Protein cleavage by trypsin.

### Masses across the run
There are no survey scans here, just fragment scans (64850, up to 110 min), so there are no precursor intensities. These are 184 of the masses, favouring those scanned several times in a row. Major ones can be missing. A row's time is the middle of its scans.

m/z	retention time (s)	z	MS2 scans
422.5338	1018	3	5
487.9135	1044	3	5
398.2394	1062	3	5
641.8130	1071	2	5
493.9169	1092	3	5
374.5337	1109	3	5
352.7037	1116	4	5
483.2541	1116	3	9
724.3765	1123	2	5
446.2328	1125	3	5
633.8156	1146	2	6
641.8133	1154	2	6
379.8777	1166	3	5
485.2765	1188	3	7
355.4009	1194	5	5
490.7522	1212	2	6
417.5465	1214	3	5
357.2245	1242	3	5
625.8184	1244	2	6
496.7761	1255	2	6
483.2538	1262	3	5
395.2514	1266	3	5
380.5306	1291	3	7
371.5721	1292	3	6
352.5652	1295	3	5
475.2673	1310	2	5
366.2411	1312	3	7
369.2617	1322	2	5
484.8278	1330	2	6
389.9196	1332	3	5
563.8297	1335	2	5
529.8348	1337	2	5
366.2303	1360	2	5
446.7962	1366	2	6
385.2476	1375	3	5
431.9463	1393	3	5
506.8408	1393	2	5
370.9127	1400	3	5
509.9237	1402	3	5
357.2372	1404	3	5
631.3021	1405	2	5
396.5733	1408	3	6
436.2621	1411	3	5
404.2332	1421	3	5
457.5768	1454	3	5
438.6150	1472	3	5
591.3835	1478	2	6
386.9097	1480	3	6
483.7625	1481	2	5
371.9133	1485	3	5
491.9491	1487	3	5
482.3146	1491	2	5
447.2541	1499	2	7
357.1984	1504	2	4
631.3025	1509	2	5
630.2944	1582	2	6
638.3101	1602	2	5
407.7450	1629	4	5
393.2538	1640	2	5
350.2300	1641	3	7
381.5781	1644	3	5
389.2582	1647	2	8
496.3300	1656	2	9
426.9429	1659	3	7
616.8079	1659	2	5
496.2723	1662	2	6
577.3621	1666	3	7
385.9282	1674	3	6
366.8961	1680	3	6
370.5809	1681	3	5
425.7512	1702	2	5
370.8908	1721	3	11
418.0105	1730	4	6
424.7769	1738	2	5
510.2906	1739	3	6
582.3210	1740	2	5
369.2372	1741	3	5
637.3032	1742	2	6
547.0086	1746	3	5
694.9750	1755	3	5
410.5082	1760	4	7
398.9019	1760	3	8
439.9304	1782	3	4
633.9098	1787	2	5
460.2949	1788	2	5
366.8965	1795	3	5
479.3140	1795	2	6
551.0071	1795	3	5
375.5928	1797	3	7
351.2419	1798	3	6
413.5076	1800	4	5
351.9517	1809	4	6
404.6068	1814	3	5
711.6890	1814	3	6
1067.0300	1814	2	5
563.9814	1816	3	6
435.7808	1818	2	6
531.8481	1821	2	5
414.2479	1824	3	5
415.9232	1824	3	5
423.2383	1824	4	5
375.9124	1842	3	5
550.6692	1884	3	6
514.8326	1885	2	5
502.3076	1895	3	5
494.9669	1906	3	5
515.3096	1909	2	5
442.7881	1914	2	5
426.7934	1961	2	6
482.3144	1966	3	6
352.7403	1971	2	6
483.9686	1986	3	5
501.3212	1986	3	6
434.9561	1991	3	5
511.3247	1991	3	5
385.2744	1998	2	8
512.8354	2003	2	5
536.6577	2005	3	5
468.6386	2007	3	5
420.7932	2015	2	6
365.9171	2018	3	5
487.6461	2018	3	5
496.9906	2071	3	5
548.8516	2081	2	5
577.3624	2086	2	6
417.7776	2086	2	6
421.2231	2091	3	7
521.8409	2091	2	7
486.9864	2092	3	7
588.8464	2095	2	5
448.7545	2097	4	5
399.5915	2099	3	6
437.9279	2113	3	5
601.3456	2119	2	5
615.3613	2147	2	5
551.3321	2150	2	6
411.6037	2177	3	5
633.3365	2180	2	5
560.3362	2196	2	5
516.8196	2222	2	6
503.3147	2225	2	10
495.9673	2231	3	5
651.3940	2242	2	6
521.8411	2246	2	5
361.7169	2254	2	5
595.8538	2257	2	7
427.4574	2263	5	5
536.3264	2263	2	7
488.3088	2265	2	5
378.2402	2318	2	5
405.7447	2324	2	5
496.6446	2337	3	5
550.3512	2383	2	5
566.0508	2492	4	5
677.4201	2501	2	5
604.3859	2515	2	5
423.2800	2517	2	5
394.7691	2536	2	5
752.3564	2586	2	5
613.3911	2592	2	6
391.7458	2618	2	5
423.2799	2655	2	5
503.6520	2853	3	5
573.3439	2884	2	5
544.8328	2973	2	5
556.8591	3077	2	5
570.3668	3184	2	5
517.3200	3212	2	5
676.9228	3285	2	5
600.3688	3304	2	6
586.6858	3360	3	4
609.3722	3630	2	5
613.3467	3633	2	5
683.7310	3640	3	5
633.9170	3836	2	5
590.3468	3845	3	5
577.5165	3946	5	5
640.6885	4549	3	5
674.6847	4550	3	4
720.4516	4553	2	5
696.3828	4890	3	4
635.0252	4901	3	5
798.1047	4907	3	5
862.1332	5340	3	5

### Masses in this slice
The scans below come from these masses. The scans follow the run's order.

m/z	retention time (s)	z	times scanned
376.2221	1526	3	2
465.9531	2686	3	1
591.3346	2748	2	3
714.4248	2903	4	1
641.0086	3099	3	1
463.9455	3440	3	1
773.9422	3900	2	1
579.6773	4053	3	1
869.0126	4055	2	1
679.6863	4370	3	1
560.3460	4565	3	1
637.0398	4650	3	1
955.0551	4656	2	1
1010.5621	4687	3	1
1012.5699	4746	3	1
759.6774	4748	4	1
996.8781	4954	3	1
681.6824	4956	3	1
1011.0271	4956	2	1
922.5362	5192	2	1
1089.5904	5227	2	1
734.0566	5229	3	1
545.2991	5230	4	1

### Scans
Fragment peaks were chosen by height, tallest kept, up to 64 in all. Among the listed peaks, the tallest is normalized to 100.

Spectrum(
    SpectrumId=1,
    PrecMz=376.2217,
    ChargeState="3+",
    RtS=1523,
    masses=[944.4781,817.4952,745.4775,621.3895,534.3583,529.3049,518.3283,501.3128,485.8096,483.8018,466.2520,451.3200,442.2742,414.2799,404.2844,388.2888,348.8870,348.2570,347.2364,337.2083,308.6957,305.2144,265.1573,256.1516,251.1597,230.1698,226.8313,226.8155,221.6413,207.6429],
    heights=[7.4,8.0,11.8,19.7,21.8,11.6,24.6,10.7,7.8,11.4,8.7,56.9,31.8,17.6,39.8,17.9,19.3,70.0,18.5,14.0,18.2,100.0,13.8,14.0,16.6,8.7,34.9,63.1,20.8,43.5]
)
Peak labels: no ion series assigned
Call: none found

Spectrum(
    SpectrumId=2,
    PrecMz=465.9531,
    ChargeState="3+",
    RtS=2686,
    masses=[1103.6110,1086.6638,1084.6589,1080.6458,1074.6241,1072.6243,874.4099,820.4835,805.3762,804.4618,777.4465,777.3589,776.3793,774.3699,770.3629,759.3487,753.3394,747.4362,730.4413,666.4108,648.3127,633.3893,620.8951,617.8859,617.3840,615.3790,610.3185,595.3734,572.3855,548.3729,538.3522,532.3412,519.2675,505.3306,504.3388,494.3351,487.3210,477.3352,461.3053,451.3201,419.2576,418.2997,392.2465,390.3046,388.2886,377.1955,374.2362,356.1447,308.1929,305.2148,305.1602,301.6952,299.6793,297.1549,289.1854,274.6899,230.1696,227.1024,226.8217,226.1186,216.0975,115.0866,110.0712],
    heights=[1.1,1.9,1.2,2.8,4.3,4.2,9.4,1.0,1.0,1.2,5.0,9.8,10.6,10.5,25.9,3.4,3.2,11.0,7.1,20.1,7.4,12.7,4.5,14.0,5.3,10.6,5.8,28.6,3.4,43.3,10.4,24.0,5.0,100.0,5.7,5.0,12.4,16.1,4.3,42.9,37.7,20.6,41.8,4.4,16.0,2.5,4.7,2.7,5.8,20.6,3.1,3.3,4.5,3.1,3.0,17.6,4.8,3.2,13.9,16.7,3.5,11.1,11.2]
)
Peak labels:
| m/z | ion |
|---|---|
| 451.3201 | y1 |
| 548.3729 | y2 |
| 274.6899 | y2^2 |
| 419.2576 | b1 |
| 532.3412 | b2 |
| 633.3893 | b3 |
| 747.4362 | b4 |
| 615.3790 | b3-H2O |
| 305.2148 | tag ion |
Call: (tmtpro)-NLTNTPK(tmtpro) (confidence 98%)
Apparently also in the isolation window: (tmtpro)-LHK(tmtpro)PEEAAAMR/4 at m/z 466.02, with y3 377.1955, y5 519.2675, y6 648.3127, y7 777.3589, y8 874.4099

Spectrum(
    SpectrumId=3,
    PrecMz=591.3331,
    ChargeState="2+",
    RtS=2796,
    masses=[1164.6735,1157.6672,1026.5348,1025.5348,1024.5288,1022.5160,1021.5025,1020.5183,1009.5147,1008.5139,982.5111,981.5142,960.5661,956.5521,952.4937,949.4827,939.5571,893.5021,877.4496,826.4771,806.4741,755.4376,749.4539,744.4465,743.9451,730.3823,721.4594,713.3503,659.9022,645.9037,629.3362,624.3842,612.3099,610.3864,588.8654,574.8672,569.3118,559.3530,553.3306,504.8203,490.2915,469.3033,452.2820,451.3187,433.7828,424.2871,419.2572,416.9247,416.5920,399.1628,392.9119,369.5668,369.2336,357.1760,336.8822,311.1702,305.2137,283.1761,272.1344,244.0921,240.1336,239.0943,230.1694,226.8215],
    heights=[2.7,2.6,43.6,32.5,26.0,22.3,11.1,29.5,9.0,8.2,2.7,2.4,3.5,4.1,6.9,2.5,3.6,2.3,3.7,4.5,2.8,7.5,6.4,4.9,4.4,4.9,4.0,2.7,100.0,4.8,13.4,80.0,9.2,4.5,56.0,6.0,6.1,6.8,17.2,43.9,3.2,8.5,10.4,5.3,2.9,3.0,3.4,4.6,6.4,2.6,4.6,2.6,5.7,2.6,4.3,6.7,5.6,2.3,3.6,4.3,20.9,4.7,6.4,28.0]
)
Peak labels:
| m/z | ion |
|---|---|
| 629.3362 | y6 |
| 730.3823 | y7 |
| 452.2820 | b1 |
| 553.3306 | b2 |
| 749.4539 | b4 |
| 806.4741 | b5 |
| 893.5021 | b6 |
| 272.1344 | y2-NH3 |
| 612.3099 | y6-NH3 |
| 713.3503 | y7-NH3 |
| 424.2871 | a1 |
| 721.4594 | a4 |
| 305.2137 | tag ion |
Call: (tmtpro)-FTPVGSNR (confidence 90%)

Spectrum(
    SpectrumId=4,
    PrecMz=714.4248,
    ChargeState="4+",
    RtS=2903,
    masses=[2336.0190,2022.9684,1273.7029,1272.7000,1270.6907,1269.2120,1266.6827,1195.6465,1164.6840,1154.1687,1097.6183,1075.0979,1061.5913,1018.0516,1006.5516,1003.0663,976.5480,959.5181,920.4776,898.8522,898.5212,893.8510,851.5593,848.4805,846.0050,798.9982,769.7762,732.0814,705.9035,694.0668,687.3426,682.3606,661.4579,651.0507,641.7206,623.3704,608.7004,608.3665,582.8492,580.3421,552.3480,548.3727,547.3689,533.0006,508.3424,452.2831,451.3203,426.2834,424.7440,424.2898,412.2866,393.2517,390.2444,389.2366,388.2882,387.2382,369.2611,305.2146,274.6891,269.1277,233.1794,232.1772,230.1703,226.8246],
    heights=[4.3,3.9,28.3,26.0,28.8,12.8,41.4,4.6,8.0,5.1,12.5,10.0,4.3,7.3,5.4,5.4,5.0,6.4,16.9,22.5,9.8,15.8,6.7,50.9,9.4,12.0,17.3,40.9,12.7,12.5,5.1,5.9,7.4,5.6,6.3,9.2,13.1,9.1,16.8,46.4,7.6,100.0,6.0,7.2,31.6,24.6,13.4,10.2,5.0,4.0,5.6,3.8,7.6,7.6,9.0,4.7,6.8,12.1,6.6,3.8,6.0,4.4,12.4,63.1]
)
Peak labels:
| m/z | ion |
|---|---|
| 451.3203 | y1 |
| 548.3727 | y2 |
| 274.6891 | y2^2 |
| 661.4579 | y3 |
| 846.0050 | y9^2 |
| 369.2611 | b1^2 |
| 851.5593 | b2 |
| 426.2834 | b2^2 |
| 1164.6840 | b5 |
| 582.8492 | b5^2 |
| 798.9982 | b6^2 |
| 533.0006 | b6^3 |
| 608.3665 | b8^3 |
| 651.0507 | b9^3 |
| 694.0668 | b10^3 |
| 1097.6183 | b11^2 |
| 732.0814 | b11^3 |
| 1154.1687 | b12^2 |
| 769.7762 | b12^3 |
| 305.2146 | tag ion |
| 608.7004 | b8^3+i |
Call: (tmtpro)-K(tmtpro)NPTDK(tmtpro)PEQENIPK(tmtpro) (confidence 99%)

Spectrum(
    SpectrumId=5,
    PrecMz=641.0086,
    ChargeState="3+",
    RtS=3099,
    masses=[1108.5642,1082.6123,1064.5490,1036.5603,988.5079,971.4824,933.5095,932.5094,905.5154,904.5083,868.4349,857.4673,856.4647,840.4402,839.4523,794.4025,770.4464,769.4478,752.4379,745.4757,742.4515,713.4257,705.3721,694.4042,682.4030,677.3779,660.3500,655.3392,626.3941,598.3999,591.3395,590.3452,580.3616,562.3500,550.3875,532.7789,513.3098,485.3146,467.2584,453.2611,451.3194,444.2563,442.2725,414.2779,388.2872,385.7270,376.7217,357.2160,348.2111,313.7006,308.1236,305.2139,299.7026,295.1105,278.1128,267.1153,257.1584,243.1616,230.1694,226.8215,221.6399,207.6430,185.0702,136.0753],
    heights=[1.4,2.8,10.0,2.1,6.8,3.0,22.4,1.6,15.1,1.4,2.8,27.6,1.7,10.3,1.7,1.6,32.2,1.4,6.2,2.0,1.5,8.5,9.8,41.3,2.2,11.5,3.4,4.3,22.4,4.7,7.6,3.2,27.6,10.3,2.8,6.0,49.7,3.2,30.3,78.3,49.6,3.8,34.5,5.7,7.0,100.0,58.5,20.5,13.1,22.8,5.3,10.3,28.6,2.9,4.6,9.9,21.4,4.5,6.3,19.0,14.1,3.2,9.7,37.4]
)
Peak labels:
| m/z | ion |
|---|---|
| 451.3194 | y1 |
| 580.3616 | y2 |
| 694.4042 | y3 |
| 857.4673 | y4 |
| 988.5079 | y5 |
| 442.2725 | b1 |
| 221.6399 | b1^2 |
| 513.3098 | b2 |
| 257.1584 | b2^2 |
| 626.3941 | b3 |
| 313.7006 | b3^2 |
| 713.4257 | b4 |
| 357.2160 | b4^2 |
| 770.4464 | b5 |
| 385.7270 | b5^2 |
| 933.5095 | b6 |
| 467.2584 | b6^2 |
| 1064.5490 | b7 |
| 532.7789 | b7^2 |
| 562.3500 | y2-H2O |
| 677.3779 | y3-NH3 |
| 839.4523 | y4-H2O |
| 840.4402 | y4-NH3 |
| 971.4824 | y5-NH3 |
| 348.2111 | b4-H2O^2 |
| 752.4379 | b5-H2O |
| 376.7217 | b5-H2O^2 |
| 414.2779 | a1 |
| 485.3146 | a2 |
| 598.3999 | a3 |
| 742.4515 | a5 |
| 905.5154 | a6 |
| 1036.5603 | a7 |
| 267.1153 | internal-YM-CO |
| 278.1128 | internal-YN |
| 295.1105 | internal-YM |
| 308.1236 | internal-SGY |
| 136.0753 | imm(Y) |
| 305.2139 | tag ion |
Call: (tmtpro)-HAISGYMYNEK(tmtpro) (confidence 99%)

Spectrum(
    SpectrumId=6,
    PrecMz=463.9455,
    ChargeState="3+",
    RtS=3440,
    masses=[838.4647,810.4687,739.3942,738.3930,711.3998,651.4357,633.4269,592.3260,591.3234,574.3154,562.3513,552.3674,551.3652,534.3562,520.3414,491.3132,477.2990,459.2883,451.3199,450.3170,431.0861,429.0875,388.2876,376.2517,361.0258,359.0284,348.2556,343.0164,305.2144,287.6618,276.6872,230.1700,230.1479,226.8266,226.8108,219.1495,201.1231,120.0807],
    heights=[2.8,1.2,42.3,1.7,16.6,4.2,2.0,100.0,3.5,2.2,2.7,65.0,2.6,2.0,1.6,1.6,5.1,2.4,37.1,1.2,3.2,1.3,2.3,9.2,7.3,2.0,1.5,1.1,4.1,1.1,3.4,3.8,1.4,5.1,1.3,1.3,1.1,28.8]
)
Peak labels:
| m/z | ion |
|---|---|
| 451.3199 | y1 |
| 552.3674 | y2 |
| 276.6872 | y2^2 |
| 651.4357 | y3 |
| 376.2517 | b1 |
| 477.2990 | b2 |
| 592.3260 | b3 |
| 739.3942 | b4 |
| 838.4647 | b5 |
| 534.3562 | y2-H2O |
| 633.4269 | y3-H2O |
| 459.2883 | b2-H2O |
| 574.3154 | b3-H2O |
| 348.2556 | a1 |
| 711.3998 | a4 |
| 810.4687 | a5 |
| 201.1231 | internal-VT |
| 120.0807 | imm(F) |
| 305.2144 | tag ion |
Call: (tmtpro)-ATDFVTK(tmtpro) (confidence 99%)

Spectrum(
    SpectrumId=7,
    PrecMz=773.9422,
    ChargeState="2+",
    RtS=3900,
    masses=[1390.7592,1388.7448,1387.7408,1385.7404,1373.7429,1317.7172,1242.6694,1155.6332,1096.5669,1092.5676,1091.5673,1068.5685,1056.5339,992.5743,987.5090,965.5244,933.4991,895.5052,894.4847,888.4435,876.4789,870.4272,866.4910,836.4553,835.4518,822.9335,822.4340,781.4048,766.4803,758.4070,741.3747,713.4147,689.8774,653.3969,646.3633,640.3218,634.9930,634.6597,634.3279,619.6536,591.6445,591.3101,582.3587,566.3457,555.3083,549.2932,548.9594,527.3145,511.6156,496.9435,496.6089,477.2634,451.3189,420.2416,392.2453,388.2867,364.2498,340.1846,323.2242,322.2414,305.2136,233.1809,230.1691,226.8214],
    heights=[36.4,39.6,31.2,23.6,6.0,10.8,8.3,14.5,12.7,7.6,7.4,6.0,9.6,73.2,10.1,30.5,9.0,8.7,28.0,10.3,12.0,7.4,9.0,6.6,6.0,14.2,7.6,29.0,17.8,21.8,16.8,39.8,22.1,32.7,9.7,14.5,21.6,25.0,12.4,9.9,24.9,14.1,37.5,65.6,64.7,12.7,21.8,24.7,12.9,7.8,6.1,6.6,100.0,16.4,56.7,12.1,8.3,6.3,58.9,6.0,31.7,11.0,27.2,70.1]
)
Peak labels:
| m/z | ion |
|---|---|
| 451.3189 | y1 |
| 582.3587 | y2 |
| 653.3969 | y3 |
| 766.4803 | y4 |
| 992.5743 | y6 |
| 1155.6332 | y7 |
| 392.2453 | b1 |
| 555.3083 | b2 |
| 781.4048 | b4 |
| 894.4847 | b5 |
| 965.5244 | b6 |
| 1096.5669 | b7 |
| 876.4789 | b5-H2O |
| 364.2498 | a1 |
| 527.3145 | a2 |
| 866.4910 | a5 |
| 1068.5685 | a7 |
| 340.1846 | internal-PEL |
| 305.2136 | tag ion |
Call: (tmtpro)-SYPELAMK(tmtpro) (confidence 99%)

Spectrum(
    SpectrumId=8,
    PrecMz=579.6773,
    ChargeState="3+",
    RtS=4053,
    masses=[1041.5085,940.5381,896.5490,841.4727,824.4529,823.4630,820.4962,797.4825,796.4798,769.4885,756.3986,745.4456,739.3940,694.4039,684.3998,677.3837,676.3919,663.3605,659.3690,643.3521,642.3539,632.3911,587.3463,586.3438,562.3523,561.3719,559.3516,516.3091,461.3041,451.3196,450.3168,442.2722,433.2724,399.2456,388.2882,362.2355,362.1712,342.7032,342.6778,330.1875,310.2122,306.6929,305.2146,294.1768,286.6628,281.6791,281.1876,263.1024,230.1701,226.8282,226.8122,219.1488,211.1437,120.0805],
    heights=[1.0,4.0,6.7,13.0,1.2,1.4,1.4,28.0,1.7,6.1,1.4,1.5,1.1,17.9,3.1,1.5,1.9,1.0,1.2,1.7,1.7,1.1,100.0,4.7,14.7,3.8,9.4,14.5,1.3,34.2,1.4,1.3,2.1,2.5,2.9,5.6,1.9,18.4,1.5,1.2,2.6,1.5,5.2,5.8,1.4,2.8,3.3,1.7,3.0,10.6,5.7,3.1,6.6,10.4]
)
Peak labels:
| m/z | ion |
|---|---|
| 451.3196 | y1 |
| 694.4039 | y3 |
| 841.4727 | y4 |
| 940.5381 | y5 |
| 362.2355 | b1 |
| 516.3091 | b3 |
| 587.3463 | b4 |
| 684.3998 | b5 |
| 797.4825 | b6 |
| 896.5490 | b7 |
| 562.3523 | y2-NH3 |
| 281.6791 | y2-NH3^2 |
| 676.3919 | y3-H2O |
| 677.3837 | y3-NH3 |
| 823.4630 | y4-H2O |
| 824.4529 | y4-NH3 |
| 559.3516 | a4 |
| 769.4885 | a6 |
| 211.1437 | internal-PI |
| 263.1024 | internal-FD |
| 310.2122 | internal-PIV |
| 362.1712 | internal-VFD |
| 120.0805 | imm(F) |
| 305.2146 | tag ion |
Call: (tmtpro)-GPGAPIVFDQK(tmtpro) (confidence 99%)

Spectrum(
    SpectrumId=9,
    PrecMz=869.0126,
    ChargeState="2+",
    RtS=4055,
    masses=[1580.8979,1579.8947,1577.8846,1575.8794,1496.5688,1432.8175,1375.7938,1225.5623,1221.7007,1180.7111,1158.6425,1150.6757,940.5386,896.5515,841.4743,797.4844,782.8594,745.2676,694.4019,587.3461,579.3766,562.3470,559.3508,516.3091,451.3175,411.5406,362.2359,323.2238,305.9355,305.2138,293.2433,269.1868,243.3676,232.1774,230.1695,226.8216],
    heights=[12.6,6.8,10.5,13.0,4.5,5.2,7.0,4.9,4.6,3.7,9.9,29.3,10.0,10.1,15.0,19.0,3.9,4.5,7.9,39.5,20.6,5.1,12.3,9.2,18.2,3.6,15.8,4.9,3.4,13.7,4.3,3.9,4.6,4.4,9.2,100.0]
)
The same neutral mass as scan 8, at another charge and at about the same time. The peaks in common include scan 8's b3, b4, b6, b7, y1, y3, y4 and y5.
Peak labels:
| m/z | ion |
|---|---|
| 451.3175 | y1 |
| 579.3766 | y2 |
| 694.4019 | y3 |
| 841.4743 | y4 |
| 940.5386 | y5 |
| 1150.6757 | y7 |
| 1221.7007 | y8 |
| 1375.7938 | y10 |
| 362.2359 | b1 |
| 516.3091 | b3 |
| 587.3461 | b4 |
| 797.4844 | b6 |
| 896.5515 | b7 |
| 1158.6425 | b9 |
| 562.3470 | y2-NH3 |
| 559.3508 | a4 |
| 305.2138 | tag ion |
Call: (tmtpro)-GPGAPIVFDQK(tmtpro) (confidence 99%)

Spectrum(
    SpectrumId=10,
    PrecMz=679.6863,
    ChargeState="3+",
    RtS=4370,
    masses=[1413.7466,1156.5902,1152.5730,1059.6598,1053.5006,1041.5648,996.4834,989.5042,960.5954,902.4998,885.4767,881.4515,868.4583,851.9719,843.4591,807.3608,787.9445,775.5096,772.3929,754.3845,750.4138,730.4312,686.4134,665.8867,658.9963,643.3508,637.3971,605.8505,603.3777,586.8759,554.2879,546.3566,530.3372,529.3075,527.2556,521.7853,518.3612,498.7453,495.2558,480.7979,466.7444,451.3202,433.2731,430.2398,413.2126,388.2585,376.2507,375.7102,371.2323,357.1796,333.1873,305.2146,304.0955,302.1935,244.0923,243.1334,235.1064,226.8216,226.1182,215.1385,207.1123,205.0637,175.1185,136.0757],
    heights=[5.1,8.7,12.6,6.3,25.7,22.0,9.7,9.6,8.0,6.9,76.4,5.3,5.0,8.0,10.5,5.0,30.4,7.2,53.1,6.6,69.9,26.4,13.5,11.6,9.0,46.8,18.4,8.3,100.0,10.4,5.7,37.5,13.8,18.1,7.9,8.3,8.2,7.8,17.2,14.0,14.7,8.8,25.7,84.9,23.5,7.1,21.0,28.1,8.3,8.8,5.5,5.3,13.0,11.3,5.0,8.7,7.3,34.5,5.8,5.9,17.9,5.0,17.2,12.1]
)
Peak labels:
| m/z | ion |
|---|---|
| 175.1185 | y1 |
| 333.1873 | y3 |
| 430.2398 | y4 |
| 529.3075 | y5 |
| 643.3508 | y6 |
| 772.3929 | y7 |
| 885.4767 | y8 |
| 1041.5648 | y10 |
| 1156.5902 | y11 |
| 376.2507 | b1 |
| 433.2731 | b2 |
| 546.3566 | b3 |
| 603.3777 | b4 |
| 750.4138 | b5 |
| 881.4515 | b6 |
| 996.4834 | b7 |
| 1053.5006 | b8 |
| 1152.5730 | b9 |
| 413.2126 | y4-NH3 |
| 207.1123 | y4-NH3^2 |
| 754.3845 | y7-H2O |
| 868.4583 | y8-NH3 |
| 686.4134 | b5-CH4SO |
| 989.5042 | b8-CH4SO |
| 518.3612 | a3 |
| 205.0637 | internal-GM(ox) |
| 215.1385 | internal-LE-CO |
| 243.1334 | internal-LE |
| 244.0923 | internal-EN |
| 304.0955 | internal-MDG |
| 305.2146 | tag ion |
Call: (tmtpro)-AGLGM(ox)MDGVLENVPSAR (confidence 99%)

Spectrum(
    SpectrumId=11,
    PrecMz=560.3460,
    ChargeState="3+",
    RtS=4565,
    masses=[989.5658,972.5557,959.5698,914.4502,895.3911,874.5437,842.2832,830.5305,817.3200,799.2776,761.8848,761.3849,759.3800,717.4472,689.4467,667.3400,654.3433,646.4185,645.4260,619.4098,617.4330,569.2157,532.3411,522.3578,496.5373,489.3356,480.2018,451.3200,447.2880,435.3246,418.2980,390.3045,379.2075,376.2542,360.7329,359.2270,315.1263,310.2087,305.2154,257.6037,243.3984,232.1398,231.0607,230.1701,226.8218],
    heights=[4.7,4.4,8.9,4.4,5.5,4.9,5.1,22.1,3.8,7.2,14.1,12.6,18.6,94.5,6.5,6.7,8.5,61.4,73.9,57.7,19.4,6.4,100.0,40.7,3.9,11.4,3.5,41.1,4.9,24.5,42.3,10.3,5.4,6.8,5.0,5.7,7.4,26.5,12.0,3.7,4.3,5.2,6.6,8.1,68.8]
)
Peak labels:
| m/z | ion |
|---|---|
| 451.3200 | y1 |
| 522.3578 | y2 |
| 619.4098 | y3 |
| 310.2087 | y3^2 |
| 360.7329 | y4^2 |
| 418.2980 | b1 |
| 717.4472 | b4 |
| 830.5305 | b5 |
| 959.5698 | b6 |
| 390.3045 | a1 |
| 305.2154 | tag ion |
Call: (tmtpro)-LDLALETPAK(tmtpro) (confidence 99%)

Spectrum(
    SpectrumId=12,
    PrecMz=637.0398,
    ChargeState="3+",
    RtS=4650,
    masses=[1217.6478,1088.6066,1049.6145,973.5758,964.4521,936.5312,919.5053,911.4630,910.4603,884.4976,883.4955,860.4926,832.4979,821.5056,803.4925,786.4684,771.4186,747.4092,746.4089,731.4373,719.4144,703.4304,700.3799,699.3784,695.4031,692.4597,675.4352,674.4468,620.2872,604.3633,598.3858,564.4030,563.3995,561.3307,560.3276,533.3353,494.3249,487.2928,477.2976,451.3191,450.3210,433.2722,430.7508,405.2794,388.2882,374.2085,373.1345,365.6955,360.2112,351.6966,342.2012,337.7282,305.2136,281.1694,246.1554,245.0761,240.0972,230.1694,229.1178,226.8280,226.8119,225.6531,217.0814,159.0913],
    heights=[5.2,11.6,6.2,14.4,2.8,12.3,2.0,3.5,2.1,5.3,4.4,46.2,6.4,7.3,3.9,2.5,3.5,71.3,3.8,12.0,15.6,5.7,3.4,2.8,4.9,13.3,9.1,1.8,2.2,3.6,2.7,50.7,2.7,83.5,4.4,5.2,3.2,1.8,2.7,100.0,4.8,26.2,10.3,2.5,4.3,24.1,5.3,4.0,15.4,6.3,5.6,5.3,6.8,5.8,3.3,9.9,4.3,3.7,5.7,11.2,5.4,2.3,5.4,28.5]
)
Peak labels:
| m/z | ion |
|---|---|
| 451.3191 | y1 |
| 564.4030 | y2 |
| 692.4597 | y3 |
| 821.5056 | y4 |
| 936.5312 | y5 |
| 1049.6145 | y6 |
| 433.2722 | b1 |
| 561.3307 | b2 |
| 747.4092 | b3 |
| 860.4926 | b4 |
| 973.5758 | b5 |
| 1088.6066 | b6 |
| 1217.6478 | b7 |
| 674.4468 | y3-H2O |
| 675.4352 | y3-NH3 |
| 803.4925 | y4-H2O |
| 919.5053 | y5-NH3 |
| 405.2794 | a1 |
| 533.3353 | a2 |
| 719.4144 | a3 |
| 832.4979 | a4 |
| 217.0814 | internal-DE-CO |
| 229.1178 | internal-LD |
| 245.0761 | internal-DE |
| 342.2012 | internal-LLD |
| 373.1345 | internal-DEQ |
| 159.0913 | imm(W) |
| 305.2136 | tag ion |
Call: (tmtpro)-QQWLLDEQLK(tmtpro) (confidence 99%)

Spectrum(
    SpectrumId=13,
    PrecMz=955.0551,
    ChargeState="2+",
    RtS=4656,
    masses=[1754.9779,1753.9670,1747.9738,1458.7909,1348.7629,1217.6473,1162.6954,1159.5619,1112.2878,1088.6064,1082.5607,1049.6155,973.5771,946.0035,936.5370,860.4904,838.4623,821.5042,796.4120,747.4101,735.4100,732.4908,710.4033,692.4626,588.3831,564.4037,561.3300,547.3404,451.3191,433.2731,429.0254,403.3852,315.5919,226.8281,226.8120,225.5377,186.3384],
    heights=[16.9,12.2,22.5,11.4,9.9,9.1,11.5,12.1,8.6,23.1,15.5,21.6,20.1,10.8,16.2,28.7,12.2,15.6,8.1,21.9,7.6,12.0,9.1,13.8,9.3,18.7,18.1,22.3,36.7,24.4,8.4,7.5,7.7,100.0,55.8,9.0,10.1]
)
The same neutral mass as scan 12, at another charge and at about the same time. Shared peaks include that scan's b6, b7, y1, y2, y3, y4, y5 and y6.
Peak labels:
| m/z | ion |
|---|---|
| 451.3191 | y1 |
| 564.4037 | y2 |
| 692.4626 | y3 |
| 821.5042 | y4 |
| 936.5370 | y5 |
| 1049.6155 | y6 |
| 1162.6954 | y7 |
| 433.2731 | b1 |
| 561.3300 | b2 |
| 747.4101 | b3 |
| 860.4904 | b4 |
| 973.5771 | b5 |
| 1088.6064 | b6 |
| 1217.6473 | b7 |
| 1458.7909 | b9 |
Call: (tmtpro)-QQWLLDEQLK(tmtpro) (confidence 99%)

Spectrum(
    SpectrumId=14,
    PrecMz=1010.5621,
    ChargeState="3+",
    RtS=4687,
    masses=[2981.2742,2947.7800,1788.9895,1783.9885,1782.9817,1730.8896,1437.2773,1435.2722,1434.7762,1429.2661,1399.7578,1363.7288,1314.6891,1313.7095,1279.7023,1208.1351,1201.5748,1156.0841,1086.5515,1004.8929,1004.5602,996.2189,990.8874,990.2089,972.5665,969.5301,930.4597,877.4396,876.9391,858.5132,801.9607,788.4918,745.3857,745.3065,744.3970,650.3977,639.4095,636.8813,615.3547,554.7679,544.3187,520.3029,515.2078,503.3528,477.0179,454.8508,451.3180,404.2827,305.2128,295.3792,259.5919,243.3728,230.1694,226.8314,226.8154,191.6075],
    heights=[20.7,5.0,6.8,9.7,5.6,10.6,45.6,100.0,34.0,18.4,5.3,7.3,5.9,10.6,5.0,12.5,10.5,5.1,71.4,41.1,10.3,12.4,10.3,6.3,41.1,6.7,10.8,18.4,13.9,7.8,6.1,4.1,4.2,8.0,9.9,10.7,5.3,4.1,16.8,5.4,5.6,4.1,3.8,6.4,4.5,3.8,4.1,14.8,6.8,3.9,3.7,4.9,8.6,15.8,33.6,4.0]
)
Peak labels:
| m/z | ion |
|---|---|
| 544.3187 | y5 |
| 615.3547 | y6 |
| 744.3970 | y7 |
| 930.4597 | y9 |
| 1086.5515 | y11 |
| 1201.5748 | y12 |
| 1730.8896 | y17 |
| 1313.7095 | y22^2 |
| 404.2827 | b1 |
| 503.3528 | b2 |
| 650.3977 | b6^2 |
| 801.9607 | b9^2 |
| 858.5132 | b10^2 |
| 972.5665 | b12^2 |
| 1399.7578 | b21^2 |
| 1004.5602 | precursor-H2O^3 |
| 1004.8929 | precursor-NH3^3 |
| 305.2128 | tag ion |
Call: (tmtpro)-VVINK(tmtpro)DTTTIIDGVGEEAAIQGR + a sodium ion in place of a proton (+21.982 Da) (site open) (confidence 90%)

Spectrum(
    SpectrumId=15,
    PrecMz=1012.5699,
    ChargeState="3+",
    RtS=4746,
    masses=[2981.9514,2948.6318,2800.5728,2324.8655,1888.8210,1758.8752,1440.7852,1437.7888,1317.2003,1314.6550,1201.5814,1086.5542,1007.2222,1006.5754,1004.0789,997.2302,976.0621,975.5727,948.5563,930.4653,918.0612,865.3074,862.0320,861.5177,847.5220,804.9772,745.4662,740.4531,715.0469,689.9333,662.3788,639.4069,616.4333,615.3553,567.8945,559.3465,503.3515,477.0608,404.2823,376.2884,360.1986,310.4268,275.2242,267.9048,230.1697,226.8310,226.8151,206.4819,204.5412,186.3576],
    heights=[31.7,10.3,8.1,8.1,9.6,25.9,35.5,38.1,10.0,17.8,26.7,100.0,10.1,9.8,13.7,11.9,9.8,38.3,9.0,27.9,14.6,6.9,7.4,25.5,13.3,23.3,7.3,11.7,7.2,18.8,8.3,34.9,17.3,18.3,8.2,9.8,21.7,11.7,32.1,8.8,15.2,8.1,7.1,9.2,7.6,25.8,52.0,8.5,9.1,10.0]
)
Against scan 14, the neutral mass is about 6.02 Da heavier. The peaks in common include scan 14's b1, b2, y6, y9, y11 and y12. Moved by the same mass, divided by the ion's charge: scan 14's b9^2 to 804.9772, b10^2 to 861.5177, b12^2 to 975.5727.
Peak labels:
| m/z | ion |
|---|---|
| 360.1986 | y3 |
| 615.3553 | y6 |
| 930.4653 | y9 |
| 1086.5542 | y11 |
| 1201.5814 | y12 |
| 1314.6550 | y13 |
| 1758.8752 | y17 |
| 404.2823 | b1 |
| 503.3515 | b2 |
| 616.4333 | b3 |
| 639.4069 | b6^2 |
| 689.9333 | b7^2 |
| 740.4531 | b8^2 |
| 804.9772 | b9^2 |
| 861.5177 | b10^2 |
| 918.0612 | b11^2 |
| 975.5727 | b12^2 |
| 1004.0789 | b13^2 |
| 376.2884 | a1 |
| 662.3788 | internal-NK(tmtpro)D |
Call: (tmtpro)-VVINK(tmtpro)DTTT(fo)IIDGVGEEAAIQGR (confidence 80%) / (tmtpro)-VVINK(tmtpro)DTT(fo)TIIDGVGEEAAIQGR (confidence 5%)
Positional isomers that this scan does not fully resolve.

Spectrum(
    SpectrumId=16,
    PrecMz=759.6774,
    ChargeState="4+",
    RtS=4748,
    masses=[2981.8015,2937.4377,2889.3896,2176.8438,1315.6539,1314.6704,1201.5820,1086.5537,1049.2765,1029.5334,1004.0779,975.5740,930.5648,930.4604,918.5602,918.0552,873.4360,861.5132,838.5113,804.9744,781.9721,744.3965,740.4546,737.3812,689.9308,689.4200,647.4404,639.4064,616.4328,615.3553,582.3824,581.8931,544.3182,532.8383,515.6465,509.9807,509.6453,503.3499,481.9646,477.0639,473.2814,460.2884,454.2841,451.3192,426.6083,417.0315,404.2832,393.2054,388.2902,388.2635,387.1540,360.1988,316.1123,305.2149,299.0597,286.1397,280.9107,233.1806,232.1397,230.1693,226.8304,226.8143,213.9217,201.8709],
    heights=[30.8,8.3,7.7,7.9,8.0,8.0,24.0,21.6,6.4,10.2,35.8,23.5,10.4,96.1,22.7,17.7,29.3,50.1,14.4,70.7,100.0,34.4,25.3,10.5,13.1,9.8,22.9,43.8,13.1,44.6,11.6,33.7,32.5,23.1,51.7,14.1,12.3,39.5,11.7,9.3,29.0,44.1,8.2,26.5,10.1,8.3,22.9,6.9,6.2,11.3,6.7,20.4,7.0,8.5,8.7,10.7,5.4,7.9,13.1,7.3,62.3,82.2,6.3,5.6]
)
Relative to scan 14, the neutral mass is about 6.02 Da heavier. Shared peaks include scan 14's b1, b2, y5, y6, y7, y9, y11 and y12. Moved by the same mass, divided by the ion's charge: scan 14's b9^2 to 804.9744, b10^2 to 861.5132, b12^2 to 975.5740.
Peak labels:
| m/z | ion |
|---|---|
| 232.1397 | y2 |
| 360.1988 | y3 |
| 473.2814 | y4 |
| 544.3182 | y5 |
| 615.3553 | y6 |
| 744.3965 | y7 |
| 873.4360 | y8 |
| 930.4604 | y9 |
| 1029.5334 | y10 |
| 1086.5537 | y11 |
| 1201.5820 | y12 |
| 1314.6704 | y13 |
| 404.2832 | b1 |
| 503.3499 | b2 |
| 616.4328 | b3 |
| 581.8931 | b5^2 |
| 639.4064 | b6^2 |
| 689.9308 | b7^2 |
| 740.4546 | b8^2 |
| 804.9744 | b9^2 |
| 861.5132 | b10^2 |
| 918.0552 | b11^2 |
| 975.5740 | b12^2 |
| 1004.0779 | b13^2 |
| 286.1397 | internal-IDG |
| 316.1123 | internal-GEE |
| 305.2149 | tag ion |
| 918.5602 | b11^2+i |
Call: (tmtpro)-VVINK(tmtpro)DTTT(fo)IIDGVGEEAAIQGR (confidence 85%) / (tmtpro)-VVINK(tmtpro)DTT(fo)TIIDGVGEEAAIQGR (confidence 5%)
Positional isomers that this scan does not fully resolve.

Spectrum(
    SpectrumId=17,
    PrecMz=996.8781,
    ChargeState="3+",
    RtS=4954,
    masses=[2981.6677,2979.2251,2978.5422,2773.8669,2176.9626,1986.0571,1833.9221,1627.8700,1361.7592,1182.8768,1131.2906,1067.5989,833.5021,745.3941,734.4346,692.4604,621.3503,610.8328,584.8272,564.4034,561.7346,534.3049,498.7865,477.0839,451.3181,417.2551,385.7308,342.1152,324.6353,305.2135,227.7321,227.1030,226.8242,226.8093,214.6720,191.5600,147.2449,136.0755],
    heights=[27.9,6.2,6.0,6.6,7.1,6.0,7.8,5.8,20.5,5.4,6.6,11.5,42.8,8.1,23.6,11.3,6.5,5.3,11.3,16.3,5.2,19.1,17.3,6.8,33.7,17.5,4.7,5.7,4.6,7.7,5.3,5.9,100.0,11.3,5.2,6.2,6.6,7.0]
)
Peak labels:
| m/z | ion |
|---|---|
| 451.3181 | y1 |
| 564.4034 | y2 |
| 692.4604 | y3 |
| 1361.7592 | y9 |
| 621.3503 | b4 |
| 734.4346 | b5 |
| 833.5021 | b6 |
| 1067.5989 | b8 |
| 1627.8700 | b13 |
| 136.0755 | imm(Y) |
| 305.2135 | tag ion |
Call: (tmtpro)-TGGTLVYATC(cam)SVLPEENSLQIK(tmtpro) (confidence 90%)

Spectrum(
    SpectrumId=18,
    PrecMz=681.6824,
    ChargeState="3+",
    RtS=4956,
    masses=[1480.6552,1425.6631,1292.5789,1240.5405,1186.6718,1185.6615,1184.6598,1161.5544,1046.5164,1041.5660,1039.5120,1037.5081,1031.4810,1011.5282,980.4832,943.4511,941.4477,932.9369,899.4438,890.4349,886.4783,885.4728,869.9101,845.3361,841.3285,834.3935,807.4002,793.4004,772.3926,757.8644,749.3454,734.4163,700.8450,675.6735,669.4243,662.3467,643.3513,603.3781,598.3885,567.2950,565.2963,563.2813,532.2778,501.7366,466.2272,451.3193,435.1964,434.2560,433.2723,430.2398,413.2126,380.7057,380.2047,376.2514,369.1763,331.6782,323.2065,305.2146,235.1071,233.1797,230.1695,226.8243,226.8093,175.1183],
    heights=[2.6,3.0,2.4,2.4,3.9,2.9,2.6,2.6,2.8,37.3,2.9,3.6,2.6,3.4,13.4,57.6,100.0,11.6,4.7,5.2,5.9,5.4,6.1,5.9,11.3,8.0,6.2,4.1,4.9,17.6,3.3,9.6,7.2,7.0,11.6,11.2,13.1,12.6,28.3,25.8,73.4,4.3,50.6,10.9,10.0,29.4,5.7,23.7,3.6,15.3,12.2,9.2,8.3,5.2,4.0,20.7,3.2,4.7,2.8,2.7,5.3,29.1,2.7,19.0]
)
Peak labels: no ion series assigned
Call: no peptide assigned

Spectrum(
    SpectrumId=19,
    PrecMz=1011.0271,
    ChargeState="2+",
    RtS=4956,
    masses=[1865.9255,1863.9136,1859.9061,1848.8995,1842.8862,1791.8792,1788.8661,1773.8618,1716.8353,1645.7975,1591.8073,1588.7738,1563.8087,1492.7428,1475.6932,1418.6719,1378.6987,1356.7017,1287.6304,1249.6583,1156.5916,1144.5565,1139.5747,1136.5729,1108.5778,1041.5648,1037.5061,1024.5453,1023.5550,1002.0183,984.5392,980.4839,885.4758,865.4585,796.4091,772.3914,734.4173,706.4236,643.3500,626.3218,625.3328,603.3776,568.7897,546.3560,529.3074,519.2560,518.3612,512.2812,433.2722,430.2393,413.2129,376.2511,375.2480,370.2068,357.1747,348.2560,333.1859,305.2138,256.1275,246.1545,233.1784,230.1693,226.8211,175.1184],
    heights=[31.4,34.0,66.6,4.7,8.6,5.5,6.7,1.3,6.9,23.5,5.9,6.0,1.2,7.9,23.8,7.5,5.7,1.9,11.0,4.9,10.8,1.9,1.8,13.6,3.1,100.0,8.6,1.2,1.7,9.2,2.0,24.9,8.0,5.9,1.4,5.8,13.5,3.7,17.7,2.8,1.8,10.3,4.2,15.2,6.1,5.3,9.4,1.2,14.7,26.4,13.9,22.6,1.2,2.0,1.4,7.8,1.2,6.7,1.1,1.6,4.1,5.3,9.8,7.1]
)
Against scan 10, this peptide measures about 16.00 Da lighter. Recurring here: that scan's y3, y4, y5, y6, y7, y8, y10 and y11. Moved by the same mass: scan 10's b5 to 734.4173, b6 to 865.4585, b7 to 980.4839, b8 to 1037.5061, b9 to 1136.5729.
Peak labels:
| m/z | ion |
|---|---|
| 175.1184 | y1 |
| 246.1545 | y2 |
| 333.1859 | y3 |
| 430.2393 | y4 |
| 529.3074 | y5 |
| 643.3500 | y6 |
| 772.3914 | y7 |
| 885.4758 | y8 |
| 984.5392 | y9 |
| 1041.5648 | y10 |
| 1156.5916 | y11 |
| 1287.6304 | y12 |
| 1418.6719 | y13 |
| 1475.6932 | y14 |
| 1588.7738 | y15 |
| 1645.7975 | y16 |
| 376.2511 | b1 |
| 433.2722 | b2 |
| 546.3560 | b3 |
| 603.3776 | b4 |
| 734.4173 | b5 |
| 865.4585 | b6 |
| 980.4839 | b7 |
| 1037.5061 | b8 |
| 1136.5729 | b9 |
| 1249.6583 | b10 |
| 1378.6987 | b11 |
| 1492.7428 | b12 |
| 1591.8073 | b13 |
| 413.2129 | y4-NH3 |
| 512.2812 | y5-NH3 |
| 626.3218 | y6-NH3 |
| 1023.5550 | y10-H2O |
| 1024.5453 | y10-NH3 |
| 1139.5747 | y11-NH3 |
| 348.2560 | a1 |
| 518.3612 | a3 |
| 706.4236 | a5 |
| 1108.5778 | a9 |
| 1563.8087 | a13 |
| 1002.0183 | precursor-H2O^2 |
| 256.1275 | internal-PSA |
| 357.1747 | internal-LEN |
| 305.2138 | tag ion |
Call: (tmtpro)-AGLGMMDGVLENVPSAR (confidence 99%)

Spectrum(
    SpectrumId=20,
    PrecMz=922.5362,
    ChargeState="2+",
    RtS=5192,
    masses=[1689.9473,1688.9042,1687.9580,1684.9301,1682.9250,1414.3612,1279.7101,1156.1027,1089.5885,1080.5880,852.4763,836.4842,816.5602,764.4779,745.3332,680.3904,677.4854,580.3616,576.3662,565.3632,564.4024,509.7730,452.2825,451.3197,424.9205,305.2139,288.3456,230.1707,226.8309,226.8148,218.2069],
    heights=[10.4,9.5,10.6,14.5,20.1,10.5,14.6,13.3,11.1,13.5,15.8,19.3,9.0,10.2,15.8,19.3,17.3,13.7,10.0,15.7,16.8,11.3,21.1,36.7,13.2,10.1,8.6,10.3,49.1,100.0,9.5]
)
Peak labels:
| m/z | ion |
|---|---|
| 451.3197 | y1 |
| 580.3616 | y2 |
| 764.4779 | y4 |
| 1279.7101 | y9 |
| 452.2825 | b1 |
| 565.3632 | b2 |
| 852.4763 | b5 |
| 1080.5880 | b7 |
| 305.2139 | tag ion |
Call: (tmtpro)-FISAELDALEK(tmtpro) (confidence 99%)

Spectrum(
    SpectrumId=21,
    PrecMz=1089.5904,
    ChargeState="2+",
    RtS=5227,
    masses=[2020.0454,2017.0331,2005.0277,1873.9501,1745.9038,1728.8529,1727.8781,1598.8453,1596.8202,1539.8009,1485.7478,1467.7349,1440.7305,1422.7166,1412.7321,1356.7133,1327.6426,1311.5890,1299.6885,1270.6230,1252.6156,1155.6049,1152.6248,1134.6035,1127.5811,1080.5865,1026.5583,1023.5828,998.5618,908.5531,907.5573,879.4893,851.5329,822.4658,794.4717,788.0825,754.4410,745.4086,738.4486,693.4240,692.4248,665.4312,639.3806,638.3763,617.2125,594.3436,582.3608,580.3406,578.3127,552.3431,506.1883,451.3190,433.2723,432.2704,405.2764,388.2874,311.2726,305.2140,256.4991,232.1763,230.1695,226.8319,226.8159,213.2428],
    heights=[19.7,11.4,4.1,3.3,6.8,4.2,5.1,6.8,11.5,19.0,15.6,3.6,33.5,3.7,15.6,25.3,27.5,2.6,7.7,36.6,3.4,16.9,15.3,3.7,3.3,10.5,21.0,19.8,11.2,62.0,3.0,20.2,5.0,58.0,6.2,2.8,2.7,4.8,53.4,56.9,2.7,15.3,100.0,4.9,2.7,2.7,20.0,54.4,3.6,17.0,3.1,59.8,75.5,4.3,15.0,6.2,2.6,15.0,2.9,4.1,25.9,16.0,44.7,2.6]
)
Peak labels:
| m/z | ion |
|---|---|
| 451.3190 | y1 |
| 582.3608 | y2 |
| 639.3806 | y3 |
| 738.4486 | y4 |
| 851.5329 | y5 |
| 908.5531 | y6 |
| 1023.5828 | y7 |
| 1152.6248 | y8 |
| 1299.6885 | y9 |
| 1356.7133 | y10 |
| 1485.7478 | y11 |
| 1598.8453 | y12 |
| 1745.9038 | y13 |
| 433.2723 | b1 |
| 580.3406 | b2 |
| 693.4240 | b3 |
| 822.4658 | b4 |
| 879.4893 | b5 |
| 1026.5583 | b6 |
| 1155.6049 | b7 |
| 1270.6230 | b8 |
| 1327.6426 | b9 |
| 1440.7305 | b10 |
| 1539.8009 | b11 |
| 1596.8202 | b12 |
| 1134.6035 | y8-H2O |
| 1467.7349 | y11-H2O |
| 1252.6156 | b8-H2O |
| 1422.7166 | b10-H2O |
| 405.2764 | a1 |
| 552.3431 | a2 |
| 665.4312 | a3 |
| 794.4717 | a4 |
| 998.5618 | a6 |
| 1412.7321 | a10 |
| 1080.5865 | precursor-H2O^2 |
| 305.2140 | tag ion |
Call: (tmtpro)-QFIEGFEDGIVGMK(tmtpro) (confidence 99%)

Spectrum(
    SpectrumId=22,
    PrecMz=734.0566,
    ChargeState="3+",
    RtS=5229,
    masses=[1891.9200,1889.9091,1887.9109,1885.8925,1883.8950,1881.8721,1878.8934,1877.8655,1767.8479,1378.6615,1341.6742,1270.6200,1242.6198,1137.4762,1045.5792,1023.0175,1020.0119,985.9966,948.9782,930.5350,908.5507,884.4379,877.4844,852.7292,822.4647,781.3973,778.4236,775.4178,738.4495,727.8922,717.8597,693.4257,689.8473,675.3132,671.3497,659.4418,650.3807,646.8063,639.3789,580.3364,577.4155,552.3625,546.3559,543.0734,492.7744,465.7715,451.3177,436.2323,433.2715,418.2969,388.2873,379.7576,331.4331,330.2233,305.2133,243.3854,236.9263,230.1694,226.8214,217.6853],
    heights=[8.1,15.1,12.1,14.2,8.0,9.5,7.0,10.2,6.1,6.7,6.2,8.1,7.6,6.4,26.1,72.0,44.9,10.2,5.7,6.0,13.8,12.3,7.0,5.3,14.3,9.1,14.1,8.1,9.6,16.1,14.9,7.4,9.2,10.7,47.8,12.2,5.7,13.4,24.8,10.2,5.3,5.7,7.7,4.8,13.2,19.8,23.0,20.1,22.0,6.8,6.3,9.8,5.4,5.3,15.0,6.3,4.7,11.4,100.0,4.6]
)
Peak labels: no ion series assigned
Call: no reliable match

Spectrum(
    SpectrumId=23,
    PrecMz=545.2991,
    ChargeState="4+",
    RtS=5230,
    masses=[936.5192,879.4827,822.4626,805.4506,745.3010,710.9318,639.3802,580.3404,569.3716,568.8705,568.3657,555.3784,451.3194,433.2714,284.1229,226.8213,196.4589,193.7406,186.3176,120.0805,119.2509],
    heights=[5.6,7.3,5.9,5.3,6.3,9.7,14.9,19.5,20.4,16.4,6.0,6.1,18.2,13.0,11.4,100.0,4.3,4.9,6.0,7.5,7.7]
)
Same neutral mass as scan 21, at another charge and at about the same time. Shared peaks include that scan's b1, b2, b4, b5, y1 and y3.
Peak labels:
| m/z | ion |
|---|---|
| 451.3194 | y1 |
| 639.3802 | y3 |
| 433.2714 | b1 |
| 580.3404 | b2 |
| 822.4626 | b4 |
| 879.4827 | b5 |
| 120.0805 | imm(F) |
Call: (tmtpro)-QFIEGFEDGIVGMK(tmtpro) (confidence 90%)

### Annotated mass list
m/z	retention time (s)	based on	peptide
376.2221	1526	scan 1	unassigned
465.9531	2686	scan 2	(tmtpro)-NLTNTPK(tmtpro)
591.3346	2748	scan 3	(tmtpro)-FTPVGSNR
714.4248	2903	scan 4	(tmtpro)-K(tmtpro)NPTDK(tmtpro)PEQENIPK(tmtpro)
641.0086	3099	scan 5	(tmtpro)-HAISGYMYNEK(tmtpro)
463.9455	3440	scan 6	(tmtpro)-ATDFVTK(tmtpro)
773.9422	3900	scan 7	(tmtpro)-SYPELAMK(tmtpro)
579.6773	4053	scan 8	(tmtpro)-GPGAPIVFDQK(tmtpro)
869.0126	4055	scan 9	(tmtpro)-GPGAPIVFDQK(tmtpro)
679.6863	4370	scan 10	(tmtpro)-AGLGM(ox)MDGVLENVPSAR
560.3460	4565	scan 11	(tmtpro)-LDLALETPAK(tmtpro)
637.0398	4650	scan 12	(tmtpro)-QQWLLDEQLK(tmtpro)
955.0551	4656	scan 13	(tmtpro)-QQWLLDEQLK(tmtpro)
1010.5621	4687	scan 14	(tmtpro)-VVINK(tmtpro)DTTTIIDGVGEEAAIQGR and a sodium ion in place of a proton (+21.982 Da), position not fixed by the fragments
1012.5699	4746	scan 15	(tmtpro)-VVINK(tmtpro)DTTT(fo)IIDGVGEEAAIQGR (site uncertain)
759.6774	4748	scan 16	(tmtpro)-VVINK(tmtpro)DTTT(fo)IIDGVGEEAAIQGR (site uncertain)
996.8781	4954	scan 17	(tmtpro)-TGGTLVYATC(cam)SVLPEENSLQIK(tmtpro)
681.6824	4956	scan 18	unassigned
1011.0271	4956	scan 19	(tmtpro)-AGLGMMDGVLENVPSAR
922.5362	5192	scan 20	(tmtpro)-FISAELDALEK(tmtpro)
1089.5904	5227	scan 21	(tmtpro)-QFIEGFEDGIVGMK(tmtpro)
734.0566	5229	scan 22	unassigned
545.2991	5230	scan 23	(tmtpro)-QFIEGFEDGIVGMK(tmtpro)